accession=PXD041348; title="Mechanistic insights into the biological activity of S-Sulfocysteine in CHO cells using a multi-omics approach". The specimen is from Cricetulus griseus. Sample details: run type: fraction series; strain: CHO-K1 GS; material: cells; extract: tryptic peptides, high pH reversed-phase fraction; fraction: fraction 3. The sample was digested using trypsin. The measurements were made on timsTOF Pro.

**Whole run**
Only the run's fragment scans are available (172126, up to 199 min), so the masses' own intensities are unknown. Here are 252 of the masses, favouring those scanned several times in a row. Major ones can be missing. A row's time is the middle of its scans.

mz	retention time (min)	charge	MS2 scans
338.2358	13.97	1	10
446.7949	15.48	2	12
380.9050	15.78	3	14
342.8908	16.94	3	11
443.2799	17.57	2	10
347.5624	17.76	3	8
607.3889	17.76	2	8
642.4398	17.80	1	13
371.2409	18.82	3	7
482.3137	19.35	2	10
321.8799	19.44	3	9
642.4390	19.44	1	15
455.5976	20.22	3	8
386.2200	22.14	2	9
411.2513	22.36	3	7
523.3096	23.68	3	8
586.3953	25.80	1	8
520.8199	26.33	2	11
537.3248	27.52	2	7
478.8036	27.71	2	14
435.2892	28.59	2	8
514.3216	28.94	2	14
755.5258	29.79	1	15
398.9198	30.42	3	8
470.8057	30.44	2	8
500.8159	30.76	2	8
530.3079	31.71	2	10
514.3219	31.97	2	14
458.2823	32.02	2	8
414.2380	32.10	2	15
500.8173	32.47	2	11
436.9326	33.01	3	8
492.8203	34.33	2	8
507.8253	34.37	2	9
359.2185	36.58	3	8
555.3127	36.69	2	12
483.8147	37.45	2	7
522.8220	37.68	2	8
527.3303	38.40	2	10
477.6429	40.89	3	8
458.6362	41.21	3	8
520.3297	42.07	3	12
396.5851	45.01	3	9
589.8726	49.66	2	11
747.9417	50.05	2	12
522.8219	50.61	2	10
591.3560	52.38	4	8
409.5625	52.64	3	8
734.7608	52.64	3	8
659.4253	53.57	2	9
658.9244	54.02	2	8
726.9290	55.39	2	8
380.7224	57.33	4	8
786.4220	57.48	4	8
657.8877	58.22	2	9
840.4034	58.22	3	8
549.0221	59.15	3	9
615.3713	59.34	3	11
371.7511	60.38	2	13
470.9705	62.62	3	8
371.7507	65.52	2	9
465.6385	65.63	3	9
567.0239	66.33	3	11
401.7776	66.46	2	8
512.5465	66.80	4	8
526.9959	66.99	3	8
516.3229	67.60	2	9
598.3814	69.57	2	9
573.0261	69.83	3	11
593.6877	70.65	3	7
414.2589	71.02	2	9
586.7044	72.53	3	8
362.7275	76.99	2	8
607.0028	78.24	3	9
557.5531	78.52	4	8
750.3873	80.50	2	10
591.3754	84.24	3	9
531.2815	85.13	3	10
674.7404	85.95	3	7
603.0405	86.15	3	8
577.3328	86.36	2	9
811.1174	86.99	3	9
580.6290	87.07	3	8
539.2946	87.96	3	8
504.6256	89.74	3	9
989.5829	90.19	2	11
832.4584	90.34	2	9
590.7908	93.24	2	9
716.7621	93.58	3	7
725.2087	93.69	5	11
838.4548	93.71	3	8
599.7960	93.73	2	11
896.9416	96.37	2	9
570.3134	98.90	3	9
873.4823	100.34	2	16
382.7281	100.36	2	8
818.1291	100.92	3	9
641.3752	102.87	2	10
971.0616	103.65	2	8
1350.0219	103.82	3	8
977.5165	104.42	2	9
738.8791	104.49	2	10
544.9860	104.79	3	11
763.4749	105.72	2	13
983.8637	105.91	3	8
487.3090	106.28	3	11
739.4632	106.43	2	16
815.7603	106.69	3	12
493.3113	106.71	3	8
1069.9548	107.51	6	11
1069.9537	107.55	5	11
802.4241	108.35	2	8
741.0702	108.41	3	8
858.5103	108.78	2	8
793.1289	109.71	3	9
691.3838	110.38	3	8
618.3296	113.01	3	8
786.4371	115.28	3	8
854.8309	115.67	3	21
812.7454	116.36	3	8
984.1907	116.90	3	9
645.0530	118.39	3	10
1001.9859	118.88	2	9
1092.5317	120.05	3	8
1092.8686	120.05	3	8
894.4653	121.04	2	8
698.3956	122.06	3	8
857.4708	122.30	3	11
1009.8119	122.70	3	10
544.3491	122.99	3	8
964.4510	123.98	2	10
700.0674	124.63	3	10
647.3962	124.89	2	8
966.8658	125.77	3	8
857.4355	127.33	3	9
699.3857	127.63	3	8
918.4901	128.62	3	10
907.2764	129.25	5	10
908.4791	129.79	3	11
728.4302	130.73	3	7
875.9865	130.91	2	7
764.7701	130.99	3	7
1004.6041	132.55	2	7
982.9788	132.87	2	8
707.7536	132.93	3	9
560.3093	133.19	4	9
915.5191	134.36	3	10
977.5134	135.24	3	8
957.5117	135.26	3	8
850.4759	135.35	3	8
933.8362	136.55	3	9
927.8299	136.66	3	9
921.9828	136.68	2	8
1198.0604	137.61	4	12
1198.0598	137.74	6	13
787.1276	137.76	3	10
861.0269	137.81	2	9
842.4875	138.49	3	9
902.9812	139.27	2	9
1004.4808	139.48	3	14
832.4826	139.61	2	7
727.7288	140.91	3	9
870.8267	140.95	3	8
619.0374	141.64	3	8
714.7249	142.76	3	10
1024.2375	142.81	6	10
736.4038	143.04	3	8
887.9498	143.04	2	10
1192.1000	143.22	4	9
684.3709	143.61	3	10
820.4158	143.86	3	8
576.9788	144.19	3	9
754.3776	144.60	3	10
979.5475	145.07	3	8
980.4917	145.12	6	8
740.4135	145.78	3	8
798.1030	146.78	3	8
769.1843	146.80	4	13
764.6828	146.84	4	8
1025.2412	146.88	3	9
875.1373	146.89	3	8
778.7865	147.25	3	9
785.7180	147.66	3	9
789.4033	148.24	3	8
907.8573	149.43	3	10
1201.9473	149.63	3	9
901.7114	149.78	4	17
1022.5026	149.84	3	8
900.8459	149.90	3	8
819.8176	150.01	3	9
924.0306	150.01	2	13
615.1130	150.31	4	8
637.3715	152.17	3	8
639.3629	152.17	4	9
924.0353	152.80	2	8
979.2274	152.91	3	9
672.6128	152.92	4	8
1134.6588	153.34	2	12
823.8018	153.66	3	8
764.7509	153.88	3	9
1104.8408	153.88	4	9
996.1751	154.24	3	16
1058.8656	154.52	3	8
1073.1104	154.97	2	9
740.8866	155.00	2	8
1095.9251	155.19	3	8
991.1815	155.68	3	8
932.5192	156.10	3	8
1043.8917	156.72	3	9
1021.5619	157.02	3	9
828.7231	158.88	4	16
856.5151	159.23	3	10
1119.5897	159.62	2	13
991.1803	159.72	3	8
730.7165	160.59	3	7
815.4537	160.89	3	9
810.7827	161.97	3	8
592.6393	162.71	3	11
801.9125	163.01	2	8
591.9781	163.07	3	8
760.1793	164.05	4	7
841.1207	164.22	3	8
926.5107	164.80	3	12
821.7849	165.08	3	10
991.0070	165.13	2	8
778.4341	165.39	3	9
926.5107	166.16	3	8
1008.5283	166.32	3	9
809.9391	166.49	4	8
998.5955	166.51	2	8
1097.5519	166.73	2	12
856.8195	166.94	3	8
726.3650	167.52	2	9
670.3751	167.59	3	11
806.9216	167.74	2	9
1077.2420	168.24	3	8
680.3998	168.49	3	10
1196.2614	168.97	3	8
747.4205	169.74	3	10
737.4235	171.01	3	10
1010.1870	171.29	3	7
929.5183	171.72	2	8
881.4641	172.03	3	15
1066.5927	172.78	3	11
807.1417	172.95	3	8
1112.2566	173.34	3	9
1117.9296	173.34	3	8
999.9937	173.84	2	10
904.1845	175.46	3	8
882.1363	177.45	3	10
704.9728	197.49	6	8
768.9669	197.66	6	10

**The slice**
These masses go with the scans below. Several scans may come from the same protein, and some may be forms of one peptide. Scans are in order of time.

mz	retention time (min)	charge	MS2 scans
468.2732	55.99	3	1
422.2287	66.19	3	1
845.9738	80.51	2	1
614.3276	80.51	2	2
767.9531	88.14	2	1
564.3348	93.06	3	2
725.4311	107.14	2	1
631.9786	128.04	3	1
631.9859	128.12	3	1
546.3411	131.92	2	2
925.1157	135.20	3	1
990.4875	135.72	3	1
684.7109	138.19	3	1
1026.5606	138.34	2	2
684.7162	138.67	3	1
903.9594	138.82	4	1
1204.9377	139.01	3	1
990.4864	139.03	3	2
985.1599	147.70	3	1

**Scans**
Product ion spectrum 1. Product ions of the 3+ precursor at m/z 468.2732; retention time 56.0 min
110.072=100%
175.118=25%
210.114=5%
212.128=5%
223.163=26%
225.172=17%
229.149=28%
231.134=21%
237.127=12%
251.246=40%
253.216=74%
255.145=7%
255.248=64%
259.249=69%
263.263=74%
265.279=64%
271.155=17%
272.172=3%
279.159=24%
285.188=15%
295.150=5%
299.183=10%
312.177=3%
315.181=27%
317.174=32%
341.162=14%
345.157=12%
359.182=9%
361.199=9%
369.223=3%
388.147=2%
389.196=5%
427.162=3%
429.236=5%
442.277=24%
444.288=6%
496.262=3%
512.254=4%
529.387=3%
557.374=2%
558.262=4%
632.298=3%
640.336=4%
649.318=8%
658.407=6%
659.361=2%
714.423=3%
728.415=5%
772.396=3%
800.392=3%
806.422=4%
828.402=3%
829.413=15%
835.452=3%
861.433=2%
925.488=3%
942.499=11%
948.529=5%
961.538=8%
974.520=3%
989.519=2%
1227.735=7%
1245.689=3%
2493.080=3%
Leading candidate: [TMTpro]-RLGNTDGLPR
How sure: 90%
Protein: alpha-mannosidase (I79_003606, G3H0F1)
Identified fragments:
y1 175.118
y4 442.277
y5^2+ 279.159
y8 829.413
y9 942.499
b6 961.538
y2-17 255.145
y6-18 640.336
y2 272.172
y7 772.396
b2-17 557.374

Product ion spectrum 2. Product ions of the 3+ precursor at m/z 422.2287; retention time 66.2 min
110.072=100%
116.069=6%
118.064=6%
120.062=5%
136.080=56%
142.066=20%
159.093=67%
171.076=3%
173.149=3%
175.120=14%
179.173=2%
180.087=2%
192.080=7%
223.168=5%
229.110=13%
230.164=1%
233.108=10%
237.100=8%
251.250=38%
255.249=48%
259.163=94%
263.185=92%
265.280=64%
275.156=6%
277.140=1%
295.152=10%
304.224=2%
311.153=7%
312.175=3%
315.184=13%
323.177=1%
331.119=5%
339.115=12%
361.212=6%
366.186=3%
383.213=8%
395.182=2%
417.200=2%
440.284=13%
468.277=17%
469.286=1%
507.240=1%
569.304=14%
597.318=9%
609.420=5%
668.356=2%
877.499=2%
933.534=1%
Leading candidate: [TMTpro]-YEVWAHR
How sure: 99%
Protein: alpha-mannosidase (I79_003606, G3H0F1)
Identified fragments:
imm. H 110.072
imm. W 159.093
b1 468.277
y1 175.120
y4 569.304
a1 440.284
y2-17 295.152
b2 597.318
y3 383.213
y2 312.175
y3-17 366.186
internal WAH 395.182
y5 668.356

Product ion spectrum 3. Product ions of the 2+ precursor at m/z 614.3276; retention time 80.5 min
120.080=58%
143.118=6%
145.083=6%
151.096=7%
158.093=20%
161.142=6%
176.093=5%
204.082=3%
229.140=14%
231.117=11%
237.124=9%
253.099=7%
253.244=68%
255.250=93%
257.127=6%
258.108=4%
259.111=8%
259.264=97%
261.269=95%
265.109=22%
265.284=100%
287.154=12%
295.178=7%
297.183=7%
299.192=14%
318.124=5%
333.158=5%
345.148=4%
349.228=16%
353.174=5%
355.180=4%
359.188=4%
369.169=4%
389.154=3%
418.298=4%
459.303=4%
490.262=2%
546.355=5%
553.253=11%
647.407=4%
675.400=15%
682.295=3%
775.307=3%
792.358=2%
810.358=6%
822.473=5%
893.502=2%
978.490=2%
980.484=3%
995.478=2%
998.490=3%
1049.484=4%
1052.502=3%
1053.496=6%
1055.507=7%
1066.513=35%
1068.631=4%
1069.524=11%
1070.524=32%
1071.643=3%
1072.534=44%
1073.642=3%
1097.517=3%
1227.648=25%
Leading candidate: [TMTpro]-LQEFAC[Carbamidomethyl]R
How sure: 90%
Protein: alpha-mannosidase (I79_003606, G3H0F1)
Identified fragments:
imm. F 120.080
precursor 1227.648
y1-17 158.093
b3 675.400
y4 553.253
y6 810.358
b4 822.473
b2 546.355
y2-17 318.124
a3 647.407
b1 418.298
y5 682.295
b5 893.502

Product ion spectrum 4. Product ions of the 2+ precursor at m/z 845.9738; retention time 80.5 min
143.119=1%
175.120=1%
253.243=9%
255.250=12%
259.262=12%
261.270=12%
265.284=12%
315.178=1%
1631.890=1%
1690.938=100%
Leading candidate: [TMTpro]-GQAGTLAVGTEGGLR
How sure: 60%
Protein: alpha-mannosidase (I79_003606, G3H0F1), if the peptide is right
Identified fragments:
precursor 1690.938
y1 175.120

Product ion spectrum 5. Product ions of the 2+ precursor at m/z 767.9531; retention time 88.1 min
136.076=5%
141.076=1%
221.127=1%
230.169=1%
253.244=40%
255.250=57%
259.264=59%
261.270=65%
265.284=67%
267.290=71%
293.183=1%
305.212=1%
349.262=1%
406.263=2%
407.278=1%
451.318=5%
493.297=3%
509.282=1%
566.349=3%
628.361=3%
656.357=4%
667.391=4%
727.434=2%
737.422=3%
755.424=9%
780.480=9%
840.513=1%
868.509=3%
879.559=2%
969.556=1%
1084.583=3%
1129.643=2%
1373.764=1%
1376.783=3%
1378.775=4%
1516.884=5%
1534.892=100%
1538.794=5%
Leading candidate: [TMTpro]-TSYVLTDK[TMTpro]
How sure: 90%
Protein: alpha-mannosidase (I79_003606, G3H0F1)
Identified fragments:
precursor 1534.892
y4 780.480
b4 755.424
y1 451.318
imm. Y 136.076
y3 667.391
b3 656.357
b4-18 737.422
y2 566.349
b5 868.509
b7 1084.583
b2 493.297
a3 628.361
b1 406.263
y7 1129.643
a4 727.434
y5 879.559
intact tag 305.212
a5 840.513
b6 969.556

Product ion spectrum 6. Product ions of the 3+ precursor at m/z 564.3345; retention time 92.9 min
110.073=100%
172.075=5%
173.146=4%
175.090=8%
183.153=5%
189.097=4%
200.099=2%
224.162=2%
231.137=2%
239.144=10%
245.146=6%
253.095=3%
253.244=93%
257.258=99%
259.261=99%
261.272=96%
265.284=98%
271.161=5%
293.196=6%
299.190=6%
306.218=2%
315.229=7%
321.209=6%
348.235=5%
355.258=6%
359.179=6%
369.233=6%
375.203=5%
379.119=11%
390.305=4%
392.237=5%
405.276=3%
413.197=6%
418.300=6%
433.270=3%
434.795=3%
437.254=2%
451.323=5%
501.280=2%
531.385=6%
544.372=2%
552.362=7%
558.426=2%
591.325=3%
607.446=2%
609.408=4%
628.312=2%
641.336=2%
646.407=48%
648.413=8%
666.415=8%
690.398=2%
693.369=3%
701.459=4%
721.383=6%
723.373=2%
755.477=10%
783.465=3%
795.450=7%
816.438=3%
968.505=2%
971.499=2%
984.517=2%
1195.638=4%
Leading candidate: [TMTpro]-LIDHLENTK[TMTpro]
How sure: 99%
Protein: Probable ATP-dependent RNA helicase DDX47 (I79_007653, G3HB38)
Identified fragments:
imm. H 110.073
b3 646.407
a4 755.477
y3 666.415
y4 795.450
y2 552.362
b1 418.300
b2 531.385
b4^2+ 392.237
y1 451.323
a1 390.305
b4 783.465

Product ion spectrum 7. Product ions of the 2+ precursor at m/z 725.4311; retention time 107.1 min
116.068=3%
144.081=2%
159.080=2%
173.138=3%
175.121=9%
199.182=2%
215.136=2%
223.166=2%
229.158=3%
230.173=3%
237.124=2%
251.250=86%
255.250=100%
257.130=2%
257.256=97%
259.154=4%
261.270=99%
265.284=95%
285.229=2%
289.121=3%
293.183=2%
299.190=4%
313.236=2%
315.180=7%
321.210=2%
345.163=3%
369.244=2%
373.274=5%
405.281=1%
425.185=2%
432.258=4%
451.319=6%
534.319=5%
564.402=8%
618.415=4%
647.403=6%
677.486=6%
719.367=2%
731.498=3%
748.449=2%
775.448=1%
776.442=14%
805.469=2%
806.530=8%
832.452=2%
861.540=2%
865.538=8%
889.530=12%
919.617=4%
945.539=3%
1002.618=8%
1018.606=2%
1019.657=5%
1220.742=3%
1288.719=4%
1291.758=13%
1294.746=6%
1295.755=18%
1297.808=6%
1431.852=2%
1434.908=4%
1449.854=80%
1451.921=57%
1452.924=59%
Leading candidate: [TMTpro]-SILLATDVASR
How sure: 90%
Protein: Probable ATP-dependent RNA helicase DDX47 (I79_007653, G3HB38)
Identified fragments:
precursor 1449.854
y1 175.121
y3-18 315.180
y4 432.258
b3 618.415
y9 945.539
b4 731.498
b7 1018.606
y7 719.367
y8 832.452

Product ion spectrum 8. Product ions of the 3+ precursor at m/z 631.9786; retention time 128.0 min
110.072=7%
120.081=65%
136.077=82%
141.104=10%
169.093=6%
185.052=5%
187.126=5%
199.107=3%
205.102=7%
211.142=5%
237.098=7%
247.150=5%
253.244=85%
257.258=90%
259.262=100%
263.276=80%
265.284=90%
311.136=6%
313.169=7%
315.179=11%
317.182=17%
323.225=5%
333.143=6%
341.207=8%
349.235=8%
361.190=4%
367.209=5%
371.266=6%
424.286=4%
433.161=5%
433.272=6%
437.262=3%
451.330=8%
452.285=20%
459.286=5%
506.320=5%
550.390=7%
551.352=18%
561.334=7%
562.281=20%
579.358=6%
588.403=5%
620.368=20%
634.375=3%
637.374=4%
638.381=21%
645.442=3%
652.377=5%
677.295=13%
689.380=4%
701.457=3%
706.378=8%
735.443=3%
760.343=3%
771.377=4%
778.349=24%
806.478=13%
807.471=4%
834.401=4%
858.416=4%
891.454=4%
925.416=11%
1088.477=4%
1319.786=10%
Leading candidate: [TMTpro]-FVSPAYFTDC[Carbamidomethyl]NLR
How sure: 90%
Protein: alpha-mannosidase (I79_003606, G3H0F1)
Identified fragments:
imm. Y 136.077
imm. F 120.081
y6 778.349
b3 638.381
b3-18 620.368
y4 562.281
b1 452.285
b2 551.352
y5 677.295
b5 806.478
y7 925.416
y8 1088.477
a1 424.286
b4 735.443
y6-18 760.343

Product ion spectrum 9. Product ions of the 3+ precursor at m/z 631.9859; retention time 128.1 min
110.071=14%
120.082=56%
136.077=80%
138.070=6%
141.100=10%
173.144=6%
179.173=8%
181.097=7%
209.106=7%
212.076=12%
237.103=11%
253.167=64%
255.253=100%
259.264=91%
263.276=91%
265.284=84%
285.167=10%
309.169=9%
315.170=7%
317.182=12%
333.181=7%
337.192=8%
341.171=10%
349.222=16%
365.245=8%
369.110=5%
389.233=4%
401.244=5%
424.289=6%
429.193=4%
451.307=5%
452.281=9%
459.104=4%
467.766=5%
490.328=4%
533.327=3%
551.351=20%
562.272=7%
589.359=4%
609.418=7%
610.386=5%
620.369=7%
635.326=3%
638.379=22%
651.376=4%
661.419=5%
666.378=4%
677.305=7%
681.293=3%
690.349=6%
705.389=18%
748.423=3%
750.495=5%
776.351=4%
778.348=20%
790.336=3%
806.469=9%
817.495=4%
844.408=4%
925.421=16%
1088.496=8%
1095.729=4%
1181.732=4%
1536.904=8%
Same precursor as scan 8 and at about the same time. The peaks in common include that scan's b2, b3, b5, y4, y5, y6, y7 and y8.
Leading candidate: [TMTpro]-FVSPAYFTDC[Carbamidomethyl]NLR
How sure: 99%
Protein: alpha-mannosidase (I79_003606, G3H0F1)
Identified fragments:
imm. Y 136.077
imm. F 120.082
b3 638.379
y6 778.348
b2 551.351
y7 925.421
b5 806.469
b1 452.281
y8 1088.496
y4 562.272
y5 677.305
b3-18 620.369
a1 424.289
a3 610.386

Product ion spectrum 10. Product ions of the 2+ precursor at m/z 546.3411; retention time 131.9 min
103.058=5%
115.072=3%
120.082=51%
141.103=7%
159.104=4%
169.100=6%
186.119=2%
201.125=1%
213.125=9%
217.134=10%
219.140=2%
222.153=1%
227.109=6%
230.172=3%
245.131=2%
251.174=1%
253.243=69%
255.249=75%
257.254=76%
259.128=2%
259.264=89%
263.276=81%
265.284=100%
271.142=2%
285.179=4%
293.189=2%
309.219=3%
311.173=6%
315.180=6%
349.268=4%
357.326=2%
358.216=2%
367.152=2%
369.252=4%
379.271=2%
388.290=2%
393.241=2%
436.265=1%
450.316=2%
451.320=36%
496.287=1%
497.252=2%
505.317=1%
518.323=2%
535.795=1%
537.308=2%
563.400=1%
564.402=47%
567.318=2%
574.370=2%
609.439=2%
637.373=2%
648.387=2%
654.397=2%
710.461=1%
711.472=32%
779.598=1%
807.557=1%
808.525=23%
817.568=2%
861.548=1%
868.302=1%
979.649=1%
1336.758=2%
Leading candidate: [Acetyl]-AVAPFLK[TMTpro]
How sure: 80%
Protein: alpha-mannosidase (I79_003606, G3H0F1), if the peptide is right
Identified fragments:
imm. F 120.082
y2 564.402
y1 451.320
y3 711.472
y4 808.525
b2 213.125

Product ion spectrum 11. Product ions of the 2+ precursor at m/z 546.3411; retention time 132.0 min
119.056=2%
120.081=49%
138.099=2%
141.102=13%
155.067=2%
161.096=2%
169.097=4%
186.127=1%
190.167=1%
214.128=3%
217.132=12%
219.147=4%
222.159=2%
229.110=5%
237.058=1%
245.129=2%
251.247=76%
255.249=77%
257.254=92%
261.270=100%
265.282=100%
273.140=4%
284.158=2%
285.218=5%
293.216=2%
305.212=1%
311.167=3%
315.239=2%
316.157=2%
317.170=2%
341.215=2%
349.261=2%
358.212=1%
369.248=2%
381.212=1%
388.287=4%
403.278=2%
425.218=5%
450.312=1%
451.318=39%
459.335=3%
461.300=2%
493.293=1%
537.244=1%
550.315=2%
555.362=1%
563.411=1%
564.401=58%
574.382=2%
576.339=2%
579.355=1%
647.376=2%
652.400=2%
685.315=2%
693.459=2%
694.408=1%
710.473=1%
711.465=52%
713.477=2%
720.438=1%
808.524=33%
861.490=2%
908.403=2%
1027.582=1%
Leading candidate: [Acetyl]-AVAPFLK[TMTpro]
How sure: 45%
Protein: alpha-mannosidase (I79_003606, G3H0F1), if the peptide is right
Identified fragments:
y2 564.401
y3 711.465
imm. F 120.081
y1 451.318
y4 808.524
y3-18 693.459
b3 284.158
internal PFL 358.212
intact tag 305.212
b4 381.212

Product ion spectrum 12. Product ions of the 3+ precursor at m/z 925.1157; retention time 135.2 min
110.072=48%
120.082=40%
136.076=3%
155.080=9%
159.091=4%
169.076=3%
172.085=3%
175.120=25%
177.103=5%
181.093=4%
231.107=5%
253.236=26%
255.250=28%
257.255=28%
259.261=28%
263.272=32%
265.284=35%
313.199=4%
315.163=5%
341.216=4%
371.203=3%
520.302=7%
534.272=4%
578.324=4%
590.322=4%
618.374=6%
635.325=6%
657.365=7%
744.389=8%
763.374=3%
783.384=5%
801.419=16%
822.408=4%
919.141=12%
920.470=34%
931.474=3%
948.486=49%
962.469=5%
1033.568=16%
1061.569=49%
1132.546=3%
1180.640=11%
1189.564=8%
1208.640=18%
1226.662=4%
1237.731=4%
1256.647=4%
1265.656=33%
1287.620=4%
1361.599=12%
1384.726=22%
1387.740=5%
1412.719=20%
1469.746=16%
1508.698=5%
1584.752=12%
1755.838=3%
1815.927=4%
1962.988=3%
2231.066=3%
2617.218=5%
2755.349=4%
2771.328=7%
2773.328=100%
Leading candidate: [TMTpro]-TNHSGFLFGFGDGGGGPTQTMLDR
How sure: 99%
Protein: alpha-mannosidase (I79_003606, G3H0F1)
Identified fragments:
precursor 2773.328
b7 1061.569
b6 948.486
imm. H 110.072
imm. F 120.082
b9 1265.656
y1 175.120
a10 1384.726
b10 1412.719
b8 1208.640
b11 1469.746
a7 1033.568
b5 801.419
y14 1361.599
b12 1584.752
a8 1180.640
internal GP 155.080
y12 1189.564
b4 744.389
b3 657.365
b2 520.302
y5 635.325
y15 1508.698
y4 534.272
y11 1132.546
b15 1755.838
b6-17 931.474
y6 763.374

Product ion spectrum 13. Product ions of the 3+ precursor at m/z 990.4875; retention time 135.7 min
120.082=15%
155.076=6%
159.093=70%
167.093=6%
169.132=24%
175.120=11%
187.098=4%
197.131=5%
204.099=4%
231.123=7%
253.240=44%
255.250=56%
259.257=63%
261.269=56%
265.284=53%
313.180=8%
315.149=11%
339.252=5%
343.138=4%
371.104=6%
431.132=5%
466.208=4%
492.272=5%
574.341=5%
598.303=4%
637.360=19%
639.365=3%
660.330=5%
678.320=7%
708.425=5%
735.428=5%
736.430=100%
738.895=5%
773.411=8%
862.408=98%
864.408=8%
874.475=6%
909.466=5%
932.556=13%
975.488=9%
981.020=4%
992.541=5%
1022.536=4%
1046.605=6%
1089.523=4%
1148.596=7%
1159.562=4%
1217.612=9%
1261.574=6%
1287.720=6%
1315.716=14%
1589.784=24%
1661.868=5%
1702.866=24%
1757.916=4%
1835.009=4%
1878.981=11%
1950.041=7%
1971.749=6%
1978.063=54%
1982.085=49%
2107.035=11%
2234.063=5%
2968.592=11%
Leading candidate: [TMTpro]-GQFVPVGGTWVEM[Oxidation]DGNLPSGESMVR
How sure: 90%
Protein: alpha-mannosidase (I79_003606, G3H0F1)
Identified fragments:
b4 736.430
y8 862.408
imm. W 159.093
b3 637.360
imm. F 120.082
b10-18 1315.716
b6 932.556
y1 175.120
y9 975.488
y6 678.320
b8 1046.605
y12 1261.574
y21 2234.063
y10 1089.523

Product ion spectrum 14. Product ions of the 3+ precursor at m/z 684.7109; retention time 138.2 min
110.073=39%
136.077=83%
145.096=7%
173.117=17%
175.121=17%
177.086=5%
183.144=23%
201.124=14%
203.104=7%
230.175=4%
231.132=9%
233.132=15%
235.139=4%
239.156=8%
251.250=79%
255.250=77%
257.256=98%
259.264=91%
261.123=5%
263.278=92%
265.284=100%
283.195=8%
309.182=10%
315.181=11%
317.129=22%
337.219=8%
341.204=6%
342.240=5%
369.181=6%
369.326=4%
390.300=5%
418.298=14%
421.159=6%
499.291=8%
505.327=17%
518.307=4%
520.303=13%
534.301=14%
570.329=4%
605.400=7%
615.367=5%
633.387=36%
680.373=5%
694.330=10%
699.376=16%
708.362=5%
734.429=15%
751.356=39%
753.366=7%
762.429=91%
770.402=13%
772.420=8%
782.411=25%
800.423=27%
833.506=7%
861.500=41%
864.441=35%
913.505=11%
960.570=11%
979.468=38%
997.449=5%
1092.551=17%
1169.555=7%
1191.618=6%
Leading candidate: [TMTpro]-LSQEVVLDIGC[Carbamidomethyl]PYVR
How sure: 99%
Protein: alpha-mannosidase (I79_003606, G3H0F1)
Identified fragments:
b4 762.429
imm. Y 136.077
b5 861.500
y6 751.356
y8 979.468
b3 633.387
y7 864.441
y9 1092.551
y1 175.121
b2 505.327
b1 418.298
y4 534.301
b6 960.570
y5 694.330
a5 833.506
a3 605.400
y10 1191.618
a1 390.300

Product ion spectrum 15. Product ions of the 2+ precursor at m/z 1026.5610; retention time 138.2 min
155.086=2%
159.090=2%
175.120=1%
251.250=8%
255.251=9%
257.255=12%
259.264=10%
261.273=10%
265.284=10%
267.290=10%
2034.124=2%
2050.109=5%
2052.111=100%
Leading candidate: [TMTpro]-LSQEVVLDIGC[Carbamidomethyl]PYVR
How sure: 60%
Protein: alpha-mannosidase (I79_003606, G3H0F1), if the peptide is right
Identified fragments:
precursor 2052.111
y1 175.120

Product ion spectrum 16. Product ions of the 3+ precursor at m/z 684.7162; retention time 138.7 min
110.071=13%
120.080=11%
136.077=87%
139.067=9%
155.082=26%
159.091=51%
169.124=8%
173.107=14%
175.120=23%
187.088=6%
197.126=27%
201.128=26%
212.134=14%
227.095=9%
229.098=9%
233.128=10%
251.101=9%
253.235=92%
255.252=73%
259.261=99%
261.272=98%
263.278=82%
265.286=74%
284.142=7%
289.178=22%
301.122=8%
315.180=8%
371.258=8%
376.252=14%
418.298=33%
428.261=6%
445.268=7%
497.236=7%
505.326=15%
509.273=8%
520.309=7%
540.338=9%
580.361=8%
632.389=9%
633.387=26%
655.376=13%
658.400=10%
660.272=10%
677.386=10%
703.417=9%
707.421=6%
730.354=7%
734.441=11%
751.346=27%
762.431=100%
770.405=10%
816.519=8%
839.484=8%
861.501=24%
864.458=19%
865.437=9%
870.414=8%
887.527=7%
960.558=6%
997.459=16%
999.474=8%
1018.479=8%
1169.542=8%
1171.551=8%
The same precursor as scan 14 and at about the same time. Recurring here: scan 14's b1, b2, b3, b4, b5, b6, y1 and y6.
Leading candidate: [TMTpro]-LSQEVVLDIGC[Carbamidomethyl]PYVR
How sure: 90%
Protein: alpha-mannosidase (I79_003606, G3H0F1)
Identified fragments:
b4 762.431
imm. Y 136.077
b1 418.298
y6 751.346
b3 633.387
b5 861.501
y1 175.120
b2 505.326
b6 960.558

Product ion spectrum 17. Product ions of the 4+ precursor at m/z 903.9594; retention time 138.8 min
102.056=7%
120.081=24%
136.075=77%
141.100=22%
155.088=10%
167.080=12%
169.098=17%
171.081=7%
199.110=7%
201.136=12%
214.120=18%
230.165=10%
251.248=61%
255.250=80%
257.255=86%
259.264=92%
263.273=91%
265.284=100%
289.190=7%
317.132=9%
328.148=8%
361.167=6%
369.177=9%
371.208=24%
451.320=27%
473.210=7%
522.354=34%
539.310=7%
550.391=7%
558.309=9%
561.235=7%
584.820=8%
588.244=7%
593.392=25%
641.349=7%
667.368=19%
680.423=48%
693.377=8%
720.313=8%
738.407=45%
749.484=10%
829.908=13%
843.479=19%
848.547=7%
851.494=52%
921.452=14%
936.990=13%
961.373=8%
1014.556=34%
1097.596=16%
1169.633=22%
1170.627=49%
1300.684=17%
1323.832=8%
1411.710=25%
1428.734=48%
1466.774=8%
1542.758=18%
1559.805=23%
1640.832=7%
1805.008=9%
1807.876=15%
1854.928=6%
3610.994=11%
Leading candidate: [TMTpro]-SFQALYTANQMVNVC[Carbamidomethyl]DPAQPETYSAAK[TMTpro]
How sure: 99%
Protein: alpha-mannosidase (I79_003606, G3H0F1)
Identified fragments:
imm. Y 136.075
b5 851.494
y8 1170.627
b10 1428.734
y4 680.423
b4 738.407
y2 522.354
b6 1014.556
y1 451.320
b10-17 1411.710
y3 593.392
imm. F 120.081
b11 1559.805
internal PA-28 141.100
y5 843.479
b3 667.368
b11-17 1542.758
internal PA 169.098
b9 1300.684
b7-18 1097.596
y11 1466.774
internal PET 328.148
b12-18 1640.832
imm. E 102.056
b2 539.310
b14-17 1854.928

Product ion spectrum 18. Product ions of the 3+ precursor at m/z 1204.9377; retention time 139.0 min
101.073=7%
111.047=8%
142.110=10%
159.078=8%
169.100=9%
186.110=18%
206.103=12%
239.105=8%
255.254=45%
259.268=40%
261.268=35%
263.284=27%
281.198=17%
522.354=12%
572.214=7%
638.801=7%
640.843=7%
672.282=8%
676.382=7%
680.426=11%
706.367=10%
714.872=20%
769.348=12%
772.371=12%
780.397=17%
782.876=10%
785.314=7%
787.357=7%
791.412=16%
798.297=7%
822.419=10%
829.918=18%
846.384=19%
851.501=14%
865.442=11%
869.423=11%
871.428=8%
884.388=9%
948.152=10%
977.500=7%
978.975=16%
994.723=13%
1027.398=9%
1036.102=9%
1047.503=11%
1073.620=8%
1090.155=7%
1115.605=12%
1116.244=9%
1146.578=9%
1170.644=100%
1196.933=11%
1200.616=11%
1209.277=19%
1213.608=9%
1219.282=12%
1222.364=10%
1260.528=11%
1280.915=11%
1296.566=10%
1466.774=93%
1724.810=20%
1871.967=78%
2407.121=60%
The same neutral mass as scan 17, at another charge and at about the same time. Recurring here: scan 17's b5, y2, y4, y8 and y11.
Leading candidate: [TMTpro]-SFQALYTANQMVNVC[Carbamidomethyl]DPAQPETYSAAK[TMTpro]
How sure: 90%
Protein: alpha-mannosidase (I79_003606, G3H0F1)
Identified fragments:
y8 1170.644
y11 1466.774
b14 1871.967
y13-17 1724.810
y12^2+ 791.412
b5 851.501
y2 522.354
b7 1115.605
y4 680.426
y13^2+ 871.428
y9-18^2+ 640.843

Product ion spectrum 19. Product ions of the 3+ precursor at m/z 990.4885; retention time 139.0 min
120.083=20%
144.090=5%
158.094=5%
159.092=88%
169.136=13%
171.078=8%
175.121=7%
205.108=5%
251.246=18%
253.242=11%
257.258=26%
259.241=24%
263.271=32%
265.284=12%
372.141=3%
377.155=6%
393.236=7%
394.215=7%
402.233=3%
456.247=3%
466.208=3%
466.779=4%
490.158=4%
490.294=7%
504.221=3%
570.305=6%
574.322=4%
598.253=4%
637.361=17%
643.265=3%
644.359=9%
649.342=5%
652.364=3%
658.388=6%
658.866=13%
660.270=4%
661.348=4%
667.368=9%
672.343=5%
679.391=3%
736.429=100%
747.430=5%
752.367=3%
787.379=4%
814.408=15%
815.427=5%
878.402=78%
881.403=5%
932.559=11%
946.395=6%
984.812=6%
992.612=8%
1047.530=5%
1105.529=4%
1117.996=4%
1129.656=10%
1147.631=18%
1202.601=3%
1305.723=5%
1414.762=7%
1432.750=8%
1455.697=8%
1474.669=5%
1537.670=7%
Same precursor as scan 13, but 3 min later. A modification may sit on another residue here, which would move the fragments between the two sites. The peaks in common include that scan's b3, b4, b6 and y1.
Leading candidate: [TMTpro]-GQFVPVGGTWVEMDGNLPSGESM[Oxidation]VR
How sure: 90%
Protein: alpha-mannosidase (I79_003606, G3H0F1)
Identified fragments:
b4 736.429
imm. W 159.092
y8 878.402
imm. F 120.083
b9 1147.631
b3 637.361
y8-64 814.408
b6 932.559
b2 490.294
y14 1537.670
y1 175.121
precursor-17^3+ 984.812
y1-17 158.094
y10 1105.529

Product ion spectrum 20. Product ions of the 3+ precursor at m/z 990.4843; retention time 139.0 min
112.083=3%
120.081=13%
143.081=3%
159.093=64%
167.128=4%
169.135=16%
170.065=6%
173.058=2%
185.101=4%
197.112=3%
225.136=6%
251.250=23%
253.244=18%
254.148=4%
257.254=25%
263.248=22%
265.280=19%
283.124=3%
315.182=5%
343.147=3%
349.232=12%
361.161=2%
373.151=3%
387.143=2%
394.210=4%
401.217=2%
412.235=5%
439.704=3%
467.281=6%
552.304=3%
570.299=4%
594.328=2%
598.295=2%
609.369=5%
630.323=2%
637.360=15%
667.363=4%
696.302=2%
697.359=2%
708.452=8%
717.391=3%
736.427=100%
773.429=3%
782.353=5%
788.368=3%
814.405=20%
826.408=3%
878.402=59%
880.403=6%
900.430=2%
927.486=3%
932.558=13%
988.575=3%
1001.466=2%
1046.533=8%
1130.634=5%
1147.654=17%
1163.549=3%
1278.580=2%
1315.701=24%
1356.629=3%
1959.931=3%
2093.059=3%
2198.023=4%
Same precursor as scan 13, but 3 min later. A modification may sit on another residue here, which would move the fragments between the two sites. Shared peaks include scan 13's b3, b4 and b6.
Leading candidate: [TMTpro]-GQFVPVGGTWVEMDGNLPSGESM[Oxidation]VR
How sure: 60%
Protein: alpha-mannosidase (I79_003606, G3H0F1), if the peptide is right
Identified fragments:
b4 736.427
imm. W 159.093
y8 878.402
b10-18 1315.701
y8-64 814.405
b9 1147.654
b3 637.360
imm. F 120.081
b6 932.558
a3 609.369
internal PVG 254.148
y9-64 927.486
y8^2+ 439.704
y6-64 630.323
y13-17^2+ 696.302
internal PVGGTW 598.295

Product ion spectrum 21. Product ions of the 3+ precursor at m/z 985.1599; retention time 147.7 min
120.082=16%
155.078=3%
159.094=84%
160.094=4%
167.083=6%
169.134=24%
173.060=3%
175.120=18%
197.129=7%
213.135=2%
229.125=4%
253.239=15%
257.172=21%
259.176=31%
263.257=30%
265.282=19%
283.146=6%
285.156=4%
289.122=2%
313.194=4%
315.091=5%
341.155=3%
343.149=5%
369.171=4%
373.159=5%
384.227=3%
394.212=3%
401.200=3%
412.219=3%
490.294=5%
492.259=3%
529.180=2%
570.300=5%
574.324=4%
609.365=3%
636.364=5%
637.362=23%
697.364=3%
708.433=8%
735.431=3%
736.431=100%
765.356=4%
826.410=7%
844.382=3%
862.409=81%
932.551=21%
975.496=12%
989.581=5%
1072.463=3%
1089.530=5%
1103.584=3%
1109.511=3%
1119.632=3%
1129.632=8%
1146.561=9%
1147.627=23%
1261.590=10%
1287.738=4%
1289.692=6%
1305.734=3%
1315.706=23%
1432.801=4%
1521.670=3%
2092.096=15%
Compared with scan 13, this peptide measures about 15.98 Da lighter. Shared peaks include that scan's b3, b4, b6, y1, y8, y9, y10 and y12.
Leading candidate: [TMTpro]-GQFVPVGGTWVEMDGNLPSGESMVR
How sure: 99%
Protein: alpha-mannosidase (I79_003606, G3H0F1)
Identified fragments:
b4 736.431
imm. W 159.094
y8 862.409
internal VP-28 169.134
b9 1147.627
b3 637.362
b10-18 1315.706
b6 932.551
y1 175.120
imm. F 120.082
y9 975.496
y12 1261.590
y11 1146.561
a4 708.433
b9-18 1129.632
internal VP 197.129
b2 490.294
b7 989.581
y10 1089.530
y7 765.356
b11 1432.801
internal GNL 285.156
internal NLPS 412.219
y4 492.259
y14 1521.670
y8-18 844.382
a3 609.365
y21^2+ 1109.511

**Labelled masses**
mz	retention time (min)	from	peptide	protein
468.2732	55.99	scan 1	[TMTpro]-RLGNTDGLPR	alpha-mannosidase (G3H0F1)
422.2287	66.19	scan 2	[TMTpro]-YEVWAHR	alpha-mannosidase (G3H0F1)
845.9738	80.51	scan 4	[TMTpro]-GQAGTLAVGTEGGLR (uncertain)	alpha-mannosidase (G3H0F1), if the peptide is right
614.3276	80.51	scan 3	[TMTpro]-LQEFAC[Carbamidomethyl]R	alpha-mannosidase (G3H0F1)
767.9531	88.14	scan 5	[TMTpro]-TSYVLTDK[TMTpro]	alpha-mannosidase (G3H0F1)
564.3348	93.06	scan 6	[TMTpro]-LIDHLENTK[TMTpro]	Probable ATP-dependent RNA helicase DDX47 (G3HB38)
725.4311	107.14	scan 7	[TMTpro]-SILLATDVASR	Probable ATP-dependent RNA helicase DDX47 (G3HB38)
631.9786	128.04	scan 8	[TMTpro]-FVSPAYFTDC[Carbamidomethyl]NLR	alpha-mannosidase (G3H0F1)
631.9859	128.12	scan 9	[TMTpro]-FVSPAYFTDC[Carbamidomethyl]NLR	alpha-mannosidase (G3H0F1)
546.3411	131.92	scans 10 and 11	[Acetyl]-AVAPFLK[TMTpro] (uncertain)	alpha-mannosidase (G3H0F1), if the peptide is right
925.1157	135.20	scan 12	[TMTpro]-TNHSGFLFGFGDGGGGPTQTMLDR	alpha-mannosidase (G3H0F1)
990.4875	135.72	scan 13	[TMTpro]-GQFVPVGGTWVEM[Oxidation]DGNLPSGESMVR	alpha-mannosidase (G3H0F1)
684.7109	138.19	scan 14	[TMTpro]-LSQEVVLDIGC[Carbamidomethyl]PYVR	alpha-mannosidase (G3H0F1)
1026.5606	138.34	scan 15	[TMTpro]-LSQEVVLDIGC[Carbamidomethyl]PYVR (uncertain)	alpha-mannosidase (G3H0F1), if the peptide is right
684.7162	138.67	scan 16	[TMTpro]-LSQEVVLDIGC[Carbamidomethyl]PYVR	alpha-mannosidase (G3H0F1)
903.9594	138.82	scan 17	[TMTpro]-SFQALYTANQMVNVC[Carbamidomethyl]DPAQPETYSAAK[TMTpro]	alpha-mannosidase (G3H0F1)
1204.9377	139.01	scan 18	[TMTpro]-SFQALYTANQMVNVC[Carbamidomethyl]DPAQPETYSAAK[TMTpro]	alpha-mannosidase (G3H0F1)
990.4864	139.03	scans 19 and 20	[TMTpro]-GQFVPVGGTWVEMDGNLPSGESM[Oxidation]VR	alpha-mannosidase (G3H0F1)
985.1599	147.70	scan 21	[TMTpro]-GQFVPVGGTWVEMDGNLPSGESMVR	alpha-mannosidase (G3H0F1)

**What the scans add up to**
- Scans 1, 2, 3, 5, 8, 9, 12, 13, 14, 16, 17, 18, 19 and 21: 9 peptides of alpha-mannosidase (I79_003606, G3H0F1). These scans cover residues 47-59, 152-159, 235-261, 343-374, 478-501, 504-513, 809-823 and 874-880 of its 1093 residues. Scans 4, 10, 11, 15 and 20 may belong here too.
- Scans 6 and 7: 2 peptides of Probable ATP-dependent RNA helicase DDX47 (I79_007653, G3HB38). These scans cover residues 284-292 and 446-456 of its 586 residues.